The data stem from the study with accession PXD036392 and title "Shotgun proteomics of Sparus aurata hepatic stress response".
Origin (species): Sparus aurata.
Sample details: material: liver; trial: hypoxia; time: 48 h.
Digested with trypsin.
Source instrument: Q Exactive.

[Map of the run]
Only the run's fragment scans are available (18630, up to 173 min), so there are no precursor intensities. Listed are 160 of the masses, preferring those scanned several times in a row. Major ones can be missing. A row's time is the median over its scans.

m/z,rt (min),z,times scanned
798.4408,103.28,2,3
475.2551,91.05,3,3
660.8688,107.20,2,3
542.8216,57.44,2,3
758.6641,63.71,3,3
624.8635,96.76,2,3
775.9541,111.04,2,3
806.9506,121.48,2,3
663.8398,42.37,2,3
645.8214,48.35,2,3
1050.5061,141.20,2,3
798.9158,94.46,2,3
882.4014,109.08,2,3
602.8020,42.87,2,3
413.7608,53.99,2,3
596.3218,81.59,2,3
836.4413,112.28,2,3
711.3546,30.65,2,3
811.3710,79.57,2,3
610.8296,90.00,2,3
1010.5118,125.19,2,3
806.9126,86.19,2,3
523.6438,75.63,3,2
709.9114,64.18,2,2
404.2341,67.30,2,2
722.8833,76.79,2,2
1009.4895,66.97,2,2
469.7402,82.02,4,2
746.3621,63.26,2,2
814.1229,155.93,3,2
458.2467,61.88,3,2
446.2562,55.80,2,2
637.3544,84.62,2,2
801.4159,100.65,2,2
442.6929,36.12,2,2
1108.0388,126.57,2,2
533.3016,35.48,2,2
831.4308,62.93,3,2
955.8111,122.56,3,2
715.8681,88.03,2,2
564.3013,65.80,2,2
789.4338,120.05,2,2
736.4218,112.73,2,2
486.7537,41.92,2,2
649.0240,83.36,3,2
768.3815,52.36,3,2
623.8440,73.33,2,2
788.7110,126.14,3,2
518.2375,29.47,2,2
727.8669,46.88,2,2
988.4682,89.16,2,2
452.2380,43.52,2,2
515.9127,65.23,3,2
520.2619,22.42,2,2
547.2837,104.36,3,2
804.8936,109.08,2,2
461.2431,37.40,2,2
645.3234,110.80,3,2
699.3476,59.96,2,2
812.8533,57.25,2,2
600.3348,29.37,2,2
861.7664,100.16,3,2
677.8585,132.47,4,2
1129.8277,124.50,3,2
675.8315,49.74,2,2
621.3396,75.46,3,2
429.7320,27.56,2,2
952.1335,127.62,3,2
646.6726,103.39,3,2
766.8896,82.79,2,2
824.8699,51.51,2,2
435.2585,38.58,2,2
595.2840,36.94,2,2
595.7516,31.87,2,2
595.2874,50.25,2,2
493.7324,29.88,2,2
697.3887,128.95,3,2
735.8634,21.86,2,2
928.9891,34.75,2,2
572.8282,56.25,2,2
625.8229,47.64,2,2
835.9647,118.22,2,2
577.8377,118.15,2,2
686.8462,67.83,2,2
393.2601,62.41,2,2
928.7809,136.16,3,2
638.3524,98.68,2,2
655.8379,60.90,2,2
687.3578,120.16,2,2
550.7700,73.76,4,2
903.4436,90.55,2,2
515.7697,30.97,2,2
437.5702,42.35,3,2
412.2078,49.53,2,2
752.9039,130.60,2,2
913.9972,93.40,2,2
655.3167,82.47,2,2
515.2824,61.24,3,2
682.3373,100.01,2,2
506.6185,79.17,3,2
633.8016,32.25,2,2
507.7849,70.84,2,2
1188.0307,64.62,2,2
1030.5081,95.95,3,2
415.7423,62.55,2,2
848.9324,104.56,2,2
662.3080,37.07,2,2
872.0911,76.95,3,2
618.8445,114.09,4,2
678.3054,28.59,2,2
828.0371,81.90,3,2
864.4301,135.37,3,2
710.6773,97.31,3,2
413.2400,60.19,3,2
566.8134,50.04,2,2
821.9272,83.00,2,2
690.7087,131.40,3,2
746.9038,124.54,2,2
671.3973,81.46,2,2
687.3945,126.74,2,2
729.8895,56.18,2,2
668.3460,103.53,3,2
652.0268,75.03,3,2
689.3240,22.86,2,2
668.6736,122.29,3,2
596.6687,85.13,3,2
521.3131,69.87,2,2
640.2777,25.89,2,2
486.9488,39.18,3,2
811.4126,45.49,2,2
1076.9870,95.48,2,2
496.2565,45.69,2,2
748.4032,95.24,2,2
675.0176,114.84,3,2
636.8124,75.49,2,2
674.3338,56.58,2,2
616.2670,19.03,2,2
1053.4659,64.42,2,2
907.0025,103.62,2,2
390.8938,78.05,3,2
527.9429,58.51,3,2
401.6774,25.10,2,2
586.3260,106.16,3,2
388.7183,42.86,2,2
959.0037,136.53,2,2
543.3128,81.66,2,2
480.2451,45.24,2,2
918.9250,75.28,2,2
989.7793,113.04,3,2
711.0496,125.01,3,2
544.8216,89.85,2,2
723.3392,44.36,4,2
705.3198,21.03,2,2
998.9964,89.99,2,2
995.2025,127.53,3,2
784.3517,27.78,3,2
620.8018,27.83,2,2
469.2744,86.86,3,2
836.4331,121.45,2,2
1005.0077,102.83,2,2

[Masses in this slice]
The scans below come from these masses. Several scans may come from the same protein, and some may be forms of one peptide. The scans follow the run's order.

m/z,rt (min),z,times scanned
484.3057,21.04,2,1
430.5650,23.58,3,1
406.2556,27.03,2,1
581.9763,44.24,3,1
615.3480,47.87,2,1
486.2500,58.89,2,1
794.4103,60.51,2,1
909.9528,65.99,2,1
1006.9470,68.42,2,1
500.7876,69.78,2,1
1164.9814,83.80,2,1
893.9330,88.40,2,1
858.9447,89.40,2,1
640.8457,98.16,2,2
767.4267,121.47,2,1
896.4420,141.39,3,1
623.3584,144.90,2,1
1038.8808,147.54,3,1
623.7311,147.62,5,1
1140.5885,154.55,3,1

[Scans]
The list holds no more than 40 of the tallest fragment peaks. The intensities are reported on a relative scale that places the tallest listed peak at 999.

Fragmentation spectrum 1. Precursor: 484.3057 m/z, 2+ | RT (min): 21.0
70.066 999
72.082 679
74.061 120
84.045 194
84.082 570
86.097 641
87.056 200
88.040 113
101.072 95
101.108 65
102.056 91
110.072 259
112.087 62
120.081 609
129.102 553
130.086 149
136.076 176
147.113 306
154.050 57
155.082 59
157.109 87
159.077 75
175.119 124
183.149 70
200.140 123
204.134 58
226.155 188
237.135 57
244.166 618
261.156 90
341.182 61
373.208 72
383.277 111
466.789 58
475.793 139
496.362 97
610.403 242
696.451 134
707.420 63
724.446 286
Peak labels: 70.066 = imm P; 84.082 = imm K-NH3; 86.097 = imm L/I; 87.056 = imm N; 101.108 = imm K; 112.087 = imm R-NH3; 129.102 = y1-H2O; 130.086 = y1-NH3; 147.113 = y1; 226.155 = y2-H2O; 244.166 = y2; 341.182 = y3-NH3; 383.277 = b3; 475.793 = precursor-NH3²⁺; 496.362 = b4; 610.403 = b5; 696.451 = a6; 707.420 = b6-NH3; 724.446 = b6
Call: RIILNNPK
Chance of being right: 99%

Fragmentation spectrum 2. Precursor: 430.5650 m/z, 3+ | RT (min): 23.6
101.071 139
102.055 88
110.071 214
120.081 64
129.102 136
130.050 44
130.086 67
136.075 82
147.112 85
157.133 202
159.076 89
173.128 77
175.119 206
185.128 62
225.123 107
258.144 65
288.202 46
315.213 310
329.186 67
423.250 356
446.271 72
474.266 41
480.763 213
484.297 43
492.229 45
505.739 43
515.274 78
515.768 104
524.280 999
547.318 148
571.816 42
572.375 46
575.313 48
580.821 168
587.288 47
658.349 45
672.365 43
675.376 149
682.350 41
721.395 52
Peak labels: 102.055 = a1; 130.050 = b1; 175.119 = y1; 225.123 = b2-H2O; 315.213 = y5²⁺; 423.250 = y7²⁺; 480.763 = y8²⁺; 484.297 = y4-NH3; 515.274 = y9-H2O²⁺; 515.768 = y9-NH3²⁺; 524.280 = y9²⁺; 571.816 = y10-H2O²⁺; 580.821 = y10²⁺
Call: (+42.01)-SLSDTDKARVR
Chance of being right: 99%

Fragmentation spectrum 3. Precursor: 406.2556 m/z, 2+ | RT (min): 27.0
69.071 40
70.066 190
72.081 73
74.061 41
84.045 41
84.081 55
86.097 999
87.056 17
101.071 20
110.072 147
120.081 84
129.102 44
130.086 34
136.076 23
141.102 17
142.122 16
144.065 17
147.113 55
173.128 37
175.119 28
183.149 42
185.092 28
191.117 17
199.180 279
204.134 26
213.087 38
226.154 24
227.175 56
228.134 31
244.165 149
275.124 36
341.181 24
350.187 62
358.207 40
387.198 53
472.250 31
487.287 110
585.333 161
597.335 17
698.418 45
Relative to scan 1, this peptide measures about 156.10 Da lighter. Shared peaks include scan 1's y1 and y2. Moved by the same mass: scan 1's b3 to 227.175 (b2 here).
Peak labels: 70.066 = imm P; 84.081 = imm K-NH3; 86.097 = imm L/I; 87.056 = imm N; 129.102 = y1-H2O; 130.086 = y1-NH3; 147.113 = y1; 199.180 = a2; 226.154 = y2-H2O; 227.175 = b2; 228.134 = int. LN; 244.165 = y2; 341.181 = y3-NH3; 358.207 = y3; 472.250 = y4; 585.333 = y5; 698.418 = y6
Call: IILNNPK
Chance of being right: 99%

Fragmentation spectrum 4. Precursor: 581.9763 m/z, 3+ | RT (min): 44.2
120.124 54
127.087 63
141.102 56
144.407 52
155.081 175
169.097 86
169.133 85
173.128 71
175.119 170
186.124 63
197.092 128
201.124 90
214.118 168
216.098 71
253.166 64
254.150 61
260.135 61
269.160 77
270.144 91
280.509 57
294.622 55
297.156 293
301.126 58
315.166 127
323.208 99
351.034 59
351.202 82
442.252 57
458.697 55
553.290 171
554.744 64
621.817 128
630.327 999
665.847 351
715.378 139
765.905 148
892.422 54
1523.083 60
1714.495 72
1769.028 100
Peak labels: 127.087 = int. PG-CO; 141.102 = int. AP-CO; 155.081 = int. PG; 169.097 = int. AP; 173.128 = int. TV-CO; 175.119 = y1; 186.124 = a2; 197.092 = b2-NH3; 201.124 = int. TV; 214.118 = b2; 216.098 = int. NT; 254.150 = int. GPV; 297.156 = b3-H2O; 315.166 = b3; 351.202 = int. PGPV; 553.290 = y10²⁺; 621.817 = y12-NH3²⁺; 630.327 = y12²⁺; 665.847 = y13²⁺; 715.378 = y14²⁺; 765.905 = y15²⁺; 892.422 = y8-NH3
Call: VNTVAPGPVSGTEGFRR
Chance of being right: 90%

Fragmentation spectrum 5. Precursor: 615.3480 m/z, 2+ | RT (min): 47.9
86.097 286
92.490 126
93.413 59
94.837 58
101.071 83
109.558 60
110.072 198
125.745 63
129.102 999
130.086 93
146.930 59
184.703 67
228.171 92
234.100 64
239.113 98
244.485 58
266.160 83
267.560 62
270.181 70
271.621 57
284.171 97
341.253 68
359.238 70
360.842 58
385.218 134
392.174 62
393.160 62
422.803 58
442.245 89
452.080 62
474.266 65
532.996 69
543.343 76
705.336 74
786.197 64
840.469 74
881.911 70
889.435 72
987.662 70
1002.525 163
Peak labels: 86.097 = imm L/I; 110.072 = imm H; 129.102 = y1-H2O; 130.086 = y1-NH3; 228.171 = b2; 266.160 = y2-H2O; 284.171 = y2; 341.253 = b3; 385.218 = y3; 889.435 = y7; 1002.525 = y8
Call: VKLDEFITHK
Chance of being right: 90%

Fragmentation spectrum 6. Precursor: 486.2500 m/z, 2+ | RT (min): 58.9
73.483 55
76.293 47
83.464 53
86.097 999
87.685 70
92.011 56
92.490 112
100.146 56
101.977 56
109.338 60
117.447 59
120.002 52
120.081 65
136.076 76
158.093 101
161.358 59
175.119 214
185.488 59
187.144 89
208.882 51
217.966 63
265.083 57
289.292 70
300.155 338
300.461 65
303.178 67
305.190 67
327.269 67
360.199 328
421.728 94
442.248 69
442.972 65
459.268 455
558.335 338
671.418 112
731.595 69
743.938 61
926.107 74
Peak labels: -
Call: none found

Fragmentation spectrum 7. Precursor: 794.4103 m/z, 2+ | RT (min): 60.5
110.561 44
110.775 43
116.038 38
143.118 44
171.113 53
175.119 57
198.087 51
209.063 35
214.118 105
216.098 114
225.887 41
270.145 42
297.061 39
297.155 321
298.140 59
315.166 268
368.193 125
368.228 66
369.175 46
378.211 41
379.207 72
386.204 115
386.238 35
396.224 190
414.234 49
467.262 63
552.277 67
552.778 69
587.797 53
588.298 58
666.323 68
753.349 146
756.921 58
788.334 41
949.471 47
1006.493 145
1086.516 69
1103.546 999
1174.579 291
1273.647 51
Compared with scan 4, the neutral mass is about 156.10 Da lighter. Shared peaks include that scan's b2, b3 and y1. Shifted by that mass, divided by the ion's charge: scan 4's y12²⁺ to 552.277 (y11²⁺ here), y13²⁺ to 587.797 (y12²⁺ here).
Peak labels: 143.118 = int. VA-CO; 171.113 = int. VA; 175.119 = y1; 198.087 = int. NT-H2O; 214.118 = b2; 216.098 = int. NT; 297.155 = b3-H2O; 298.140 = b3-NH3; 315.166 = b3; 379.207 = y3; 386.204 = int. NTVA; 386.238 = a4; 396.224 = b4-H2O; 414.234 = b4; 467.262 = b5-H2O; 552.277 = y11²⁺; 552.778 = y11²⁺ M+1; 587.797 = y12²⁺; 588.298 = y12²⁺ M+1; 666.323 = y6; 753.349 = y7; 949.471 = y9; 1006.493 = y10; 1086.516 = y11-NH3; 1103.546 = y11; 1174.579 = y12; 1273.647 = y13
Call: VNTVAPGPVSGTEGFR
Chance of being right: 99%

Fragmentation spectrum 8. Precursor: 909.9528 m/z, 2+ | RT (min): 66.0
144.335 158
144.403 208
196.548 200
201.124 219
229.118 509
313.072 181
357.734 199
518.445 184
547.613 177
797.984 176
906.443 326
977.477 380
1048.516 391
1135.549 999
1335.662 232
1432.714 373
Peak labels: 201.124 = a2; 229.118 = b2; 906.443 = y7; 977.477 = y8; 1048.516 = y9; 1135.549 = y10; 1335.662 = y12; 1432.714 = y13
Call: VEASPSISAATTNQTWR
Chance of being right: 90%

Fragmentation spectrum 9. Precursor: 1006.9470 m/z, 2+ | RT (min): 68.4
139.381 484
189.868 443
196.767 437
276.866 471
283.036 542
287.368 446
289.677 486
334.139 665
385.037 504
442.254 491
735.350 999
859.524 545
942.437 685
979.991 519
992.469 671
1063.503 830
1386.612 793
Peak labels: 334.139 = b3; 735.350 = y6; 992.469 = y8; 1063.503 = y9
Call: FDASGTEGNAAAWTTEEQK
Chance of being right: 60%

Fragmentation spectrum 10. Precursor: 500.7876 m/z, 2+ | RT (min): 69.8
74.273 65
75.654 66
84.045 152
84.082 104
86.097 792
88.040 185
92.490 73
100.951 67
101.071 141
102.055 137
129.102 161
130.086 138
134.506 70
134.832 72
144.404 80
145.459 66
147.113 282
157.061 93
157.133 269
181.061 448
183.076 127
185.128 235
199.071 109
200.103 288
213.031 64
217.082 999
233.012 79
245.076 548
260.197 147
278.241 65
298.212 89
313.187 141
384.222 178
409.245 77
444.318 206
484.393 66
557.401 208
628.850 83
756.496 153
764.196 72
Peak labels: 84.045 = imm E-H2O; 84.082 = imm K-NH3; 86.097 = imm L/I; 88.040 = a1; 101.071 = imm Q; 102.055 = imm E; 129.102 = y1-H2O; 130.086 = y1-NH3; 147.113 = y1; 157.133 = int. LA-CO; 185.128 = int. LA; 200.103 = int. AQ; 217.082 = a2; 245.076 = b2; 260.197 = y2; 298.212 = int. LAL; 313.187 = int. AQL; 384.222 = int. AQLA; 444.318 = y4; 557.401 = y5; 756.496 = y7
Call: DEAQLALIK
Chance of being right: 99%

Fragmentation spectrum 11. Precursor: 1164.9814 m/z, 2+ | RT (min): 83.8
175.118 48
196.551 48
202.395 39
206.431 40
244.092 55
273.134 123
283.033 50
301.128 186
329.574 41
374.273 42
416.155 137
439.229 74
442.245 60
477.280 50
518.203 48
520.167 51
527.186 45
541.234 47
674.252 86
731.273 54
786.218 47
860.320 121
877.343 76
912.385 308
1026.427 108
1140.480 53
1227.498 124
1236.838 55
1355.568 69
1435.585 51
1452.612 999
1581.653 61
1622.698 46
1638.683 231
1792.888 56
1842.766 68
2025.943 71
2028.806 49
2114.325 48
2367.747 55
Peak labels: 175.118 = y1; 244.092 = int. DAG; 273.134 = a2; 301.128 = b2; 416.155 = b3; 439.229 = y3; 527.186 = b5-NH3; 541.234 = int. PGASNN; 674.252 = b6-NH3; 731.273 = b7-NH3; 860.320 = b8-NH3; 877.343 = b8; 912.385 = y7; 1026.427 = y8; 1140.480 = y9; 1227.498 = y10; 1355.568 = y12; 1435.585 = y13-NH3; 1452.612 = y13; 1581.653 = y14; 1638.683 = y15; 1842.766 = y17
Call: NWDAGFGEPGASNNPC(+57.02)SETYR
Chance of being right: 99%

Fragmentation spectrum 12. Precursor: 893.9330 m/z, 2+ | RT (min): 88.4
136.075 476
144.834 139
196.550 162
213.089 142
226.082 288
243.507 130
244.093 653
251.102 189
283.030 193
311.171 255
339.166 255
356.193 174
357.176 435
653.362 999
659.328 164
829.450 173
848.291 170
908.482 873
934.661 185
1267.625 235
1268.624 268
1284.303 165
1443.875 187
Peak labels: 136.075 = imm Y; 226.082 = b2-H2O; 244.093 = b2; 251.102 = int. YS; 339.166 = b3-H2O; 356.193 = y3; 357.176 = b3; 653.362 = y6; 908.482 = y9; 1267.625 = y13; 1268.624 = y13 M+1
Call: ENLYSGTNPGTPSLSHL
Chance of being right: 90%

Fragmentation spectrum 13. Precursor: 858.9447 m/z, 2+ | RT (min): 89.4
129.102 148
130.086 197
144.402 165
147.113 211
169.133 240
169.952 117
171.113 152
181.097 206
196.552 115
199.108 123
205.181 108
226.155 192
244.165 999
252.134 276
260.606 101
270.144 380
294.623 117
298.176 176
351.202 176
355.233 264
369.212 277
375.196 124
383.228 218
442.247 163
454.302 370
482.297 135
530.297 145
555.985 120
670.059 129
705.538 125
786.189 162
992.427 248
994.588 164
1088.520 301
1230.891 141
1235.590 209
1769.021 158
Peak labels: 129.102 = y1-H2O; 130.086 = y1-NH3; 147.113 = y1; 169.133 = a2; 226.155 = y2-H2O; 244.165 = y2; 252.134 = int. PTA-H2O; 270.144 = int. PTA; 298.176 = b3; 351.202 = b4-H2O; 369.212 = b4; 383.228 = int. PTAL; 454.302 = a5; 482.297 = b5; 530.297 = int. PTALF; 1088.520 = y11; 1235.590 = y12
Call: VPTALFSGGQDTLADPK
Chance of being right: 90%

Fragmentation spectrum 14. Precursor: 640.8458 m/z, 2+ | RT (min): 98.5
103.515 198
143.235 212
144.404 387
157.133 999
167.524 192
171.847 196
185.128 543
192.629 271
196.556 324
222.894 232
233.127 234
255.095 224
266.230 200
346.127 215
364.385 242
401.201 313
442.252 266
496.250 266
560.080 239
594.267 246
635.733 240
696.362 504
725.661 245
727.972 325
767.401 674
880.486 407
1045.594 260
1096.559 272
Peak labels: 157.133 = a2; 185.128 = b2; 401.201 = b4; 496.250 = y4; 696.362 = y6; 767.401 = y7; 880.486 = y8; 1096.559 = y10
Call: AITDLASLYGTR
Chance of being right: 90%

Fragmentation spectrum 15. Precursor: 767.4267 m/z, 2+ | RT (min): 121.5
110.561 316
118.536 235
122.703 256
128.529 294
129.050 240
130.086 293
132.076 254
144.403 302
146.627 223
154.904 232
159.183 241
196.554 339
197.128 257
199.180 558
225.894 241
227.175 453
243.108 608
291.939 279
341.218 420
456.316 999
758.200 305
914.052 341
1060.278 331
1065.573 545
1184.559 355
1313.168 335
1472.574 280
Peak labels: 130.086 = y1-NH3; 199.180 = a2; 227.175 = b2; 341.218 = b3; 456.316 = y4; 1065.573 = y8
Call: LLNQPYYWPVIK
Chance of being right: 90%

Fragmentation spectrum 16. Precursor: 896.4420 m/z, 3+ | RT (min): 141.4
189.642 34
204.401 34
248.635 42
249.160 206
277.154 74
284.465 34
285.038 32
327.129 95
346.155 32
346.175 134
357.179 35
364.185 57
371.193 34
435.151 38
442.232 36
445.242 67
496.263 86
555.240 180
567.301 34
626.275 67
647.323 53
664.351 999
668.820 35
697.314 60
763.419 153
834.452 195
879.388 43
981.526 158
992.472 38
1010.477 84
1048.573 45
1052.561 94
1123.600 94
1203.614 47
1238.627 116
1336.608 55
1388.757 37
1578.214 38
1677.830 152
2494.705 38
Peak labels: 248.635 = y4²⁺; 249.160 = a2; 277.154 = b2; 327.129 = int. PDN; 346.175 = b3-H2O; 364.185 = b3; 371.193 = int. IDAA; 435.151 = int. GFDD; 445.242 = b4-H2O; 496.263 = y4; 555.240 = int. PDNID; 567.301 = y5; 626.275 = int. PDNIDA; 647.323 = y6-NH3; 664.351 = y6; 763.419 = y7; 834.452 = y8; 879.388 = b8-H2O; 981.526 = y9; 992.472 = b9-H2O; 1010.477 = b9; 1052.561 = y10; 1123.600 = y11; 1238.627 = y12; 1336.608 = b12; 1677.830 = y16
Call: YISVGFDDIPDNIDAAFAVPAPSHR
Chance of being right: 99%

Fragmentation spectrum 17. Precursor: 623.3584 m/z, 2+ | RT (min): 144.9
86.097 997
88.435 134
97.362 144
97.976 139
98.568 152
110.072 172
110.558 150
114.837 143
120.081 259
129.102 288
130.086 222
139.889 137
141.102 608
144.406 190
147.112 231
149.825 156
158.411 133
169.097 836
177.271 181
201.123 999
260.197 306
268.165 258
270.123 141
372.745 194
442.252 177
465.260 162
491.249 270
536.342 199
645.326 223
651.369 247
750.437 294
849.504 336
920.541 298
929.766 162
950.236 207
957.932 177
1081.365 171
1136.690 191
Peak labels: 86.097 = imm L/I; 129.102 = y1-H2O; 130.086 = y1-NH3; 141.102 = int. PA-CO; 147.112 = y1; 169.097 = int. PA; 201.123 = a2; 260.197 = y2; 268.165 = int. PAV; 491.249 = int. VDYI; 536.342 = y4; 645.326 = int. PAVVDY; 651.369 = y5; 750.437 = y6; 849.504 = y7; 920.541 = y8
Call: DLPAVVDYILK
Chance of being right: 99%

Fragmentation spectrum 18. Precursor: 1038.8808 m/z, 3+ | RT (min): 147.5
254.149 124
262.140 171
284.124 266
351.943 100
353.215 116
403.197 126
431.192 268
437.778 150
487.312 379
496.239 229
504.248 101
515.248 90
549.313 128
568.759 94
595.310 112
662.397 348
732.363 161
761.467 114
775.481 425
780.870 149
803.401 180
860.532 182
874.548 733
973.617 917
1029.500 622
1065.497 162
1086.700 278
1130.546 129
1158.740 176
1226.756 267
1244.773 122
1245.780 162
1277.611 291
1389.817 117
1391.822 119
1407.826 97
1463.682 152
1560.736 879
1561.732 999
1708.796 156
Peak labels: 262.140 = y2; 284.124 = int. PAD; 431.192 = int. FPAD; 437.778 = b8²⁺; 487.312 = b9²⁺; 496.239 = y4; 515.248 = y9²⁺; 549.313 = b5; 595.310 = y5; 662.397 = b6; 732.363 = y6; 775.481 = b7; 780.870 = y14²⁺; 803.401 = y7; 874.548 = b8; 973.617 = b9; 1029.500 = y9; 1086.700 = b10; 1130.546 = y10; 1226.756 = b12-H2O; 1244.773 = b12; 1245.780 = b12 M+1; 1277.611 = y11; 1389.817 = b13-H2O; 1407.826 = b13; 1463.682 = y13; 1560.736 = y14; 1561.732 = y14 M+1
Call: ILAHNLIVVIASYFPADFTPEAHVSFDK
Chance of being right: 99%

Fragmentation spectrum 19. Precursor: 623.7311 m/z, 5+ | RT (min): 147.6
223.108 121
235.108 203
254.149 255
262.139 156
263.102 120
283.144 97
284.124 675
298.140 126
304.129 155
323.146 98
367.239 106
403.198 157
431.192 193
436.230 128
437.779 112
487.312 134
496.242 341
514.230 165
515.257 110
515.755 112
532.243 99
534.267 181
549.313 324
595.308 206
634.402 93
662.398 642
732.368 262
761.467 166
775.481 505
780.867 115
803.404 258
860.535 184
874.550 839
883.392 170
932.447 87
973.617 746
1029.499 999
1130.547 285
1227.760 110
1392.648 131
The same neutral mass as scan 18, in a different charge state and at about the same time. The peaks in common include that scan's y4, y5, y6, y7, y9, y9²⁺, y10 and y14²⁺.
Peak labels: 235.108 = int. SF; 262.139 = y2; 263.102 = int. DF; 284.124 = int. PAD; 298.140 = int. PEA; 323.146 = int. AHN; 431.192 = int. FPAD; 436.230 = int. LAHN; 437.779 = b8²⁺; 487.312 = b9²⁺; 496.242 = y4; 515.257 = y9²⁺; 515.755 = y9²⁺ M+1; 532.243 = int. PADFT; 534.267 = int. PEAHV; 549.313 = b5; 595.308 = y5; 634.402 = a6; 662.398 = b6; 732.368 = y6; 775.481 = b7; 780.867 = y14²⁺; 803.404 = y7; 874.550 = b8; 932.447 = y8; 973.617 = b9; 1029.499 = y9; 1130.547 = y10; 1392.648 = y12
Call: ILAHNLIVVIASYFPADFTPEAHVSFDK
Chance of being right: 99%

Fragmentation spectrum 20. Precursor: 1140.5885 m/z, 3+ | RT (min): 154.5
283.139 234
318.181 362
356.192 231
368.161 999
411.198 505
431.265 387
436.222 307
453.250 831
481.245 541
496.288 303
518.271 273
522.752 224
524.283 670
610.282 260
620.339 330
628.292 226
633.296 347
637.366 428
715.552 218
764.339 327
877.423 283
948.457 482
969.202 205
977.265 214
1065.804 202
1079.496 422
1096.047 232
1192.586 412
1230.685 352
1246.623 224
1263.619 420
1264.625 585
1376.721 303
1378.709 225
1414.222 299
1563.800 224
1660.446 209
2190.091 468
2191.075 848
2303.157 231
Peak labels: 283.139 = int. PAN; 318.181 = int. GFI; 356.192 = int. NQI; 368.161 = b3; 411.198 = int. PANQ; 431.265 = int. GFIL; 453.250 = a4; 481.245 = b4; 518.271 = y4; 524.283 = int. PANQI; 628.292 = int. PTAQET; 633.296 = y5; 637.366 = int. PANQII; 764.339 = y6; 877.423 = y7; 948.457 = y8; 1079.496 = y9; 1192.586 = y10; 1230.685 = b11; 1263.619 = y11; 1264.625 = y11 M+1; 1376.721 = y12; 2190.091 = y19; 2303.157 = y20
Call: YGFILPANQIIPTAQETWLALMAIMDHAYK
Chance of being right: 90%

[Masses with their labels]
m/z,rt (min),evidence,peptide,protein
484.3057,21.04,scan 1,RIILNNPK,ECHDC3
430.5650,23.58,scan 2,(+42.01)-SLSDTDKARVR,Alpha-1 globin (Q19LH3)
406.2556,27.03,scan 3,IILNNPK,ECHDC3
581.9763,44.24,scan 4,VNTVAPGPVSGTEGFRR,DECR2
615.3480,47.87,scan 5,VKLDEFITHK,Alcohol dehydrogenase 1-like (A0A671WYC0)
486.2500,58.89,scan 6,no label,-
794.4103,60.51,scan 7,VNTVAPGPVSGTEGFR,DECR2
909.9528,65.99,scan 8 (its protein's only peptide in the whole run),VEASPSISAATTNQTWR,rela (rests on one peptide)
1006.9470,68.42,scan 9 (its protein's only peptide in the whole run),FDASGTEGNAAAWTTEEQK (uncertain),"DNAJC2, if the peptide is right (rests on one peptide)"
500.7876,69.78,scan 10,DEAQLALIK,CPA1
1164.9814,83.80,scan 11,NWDAGFGEPGASNNPC(+57.02)SETYR,CPA1
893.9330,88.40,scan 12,ENLYSGTNPGTPSLSHL,Peroxisomal succinyl-coenzyme A thioesterase-like (A0A671YKR2)
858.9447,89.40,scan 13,VPTALFSGGQDTLADPK,LIPA
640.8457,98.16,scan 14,AITDLASLYGTR,CPA1
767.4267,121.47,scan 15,LLNQPYYWPVIK,JUP
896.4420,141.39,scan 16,YISVGFDDIPDNIDAAFAVPAPSHR,VTN
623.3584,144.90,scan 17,DLPAVVDYILK,LIPA
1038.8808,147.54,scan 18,ILAHNLIVVIASYFPADFTPEAHVSFDK,Alpha-1 globin (Q19LH3)
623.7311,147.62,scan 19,ILAHNLIVVIASYFPADFTPEAHVSFDK,Alpha-1 globin (Q19LH3)
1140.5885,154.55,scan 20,YGFILPANQIIPTAQETWLALMAIMDHAYK,CPA1

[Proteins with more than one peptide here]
- Scans 1 and 3: 2 peptides of Enoyl-CoA hydratase domain-containing protein 3, mitochondrial (ECHDC3, A0A671XYS3). These scans cover residues 47-54 of its 296 residues.
- Scans 2, 18 and 19: 2 peptides of Alpha-1 globin (LOC115576217, Q19LH3). These scans cover residues 2-12 and 103-130 of its 144 residues.
- Scans 4 and 7: 2 peptides of Peroxisomal 2,4-dienoyl-CoA reductase [(3E)-enoyl-CoA-producing] (DECR2, A0A671WMU6). These scans cover residues 210-226 of its 301 residues.
- Scans 10, 11, 14 and 20: 4 peptides of Carboxypeptidase A1 (CPA1, A0A671V097). These scans cover residues 44-52, 269-289, 349-360 and 400-429 of its 432 residues.
- Scans 13 and 17: 2 peptides of Lipase (LIPA, A0A671XFV7). These scans cover residues 174-184 and 357-373 of its 421 residues.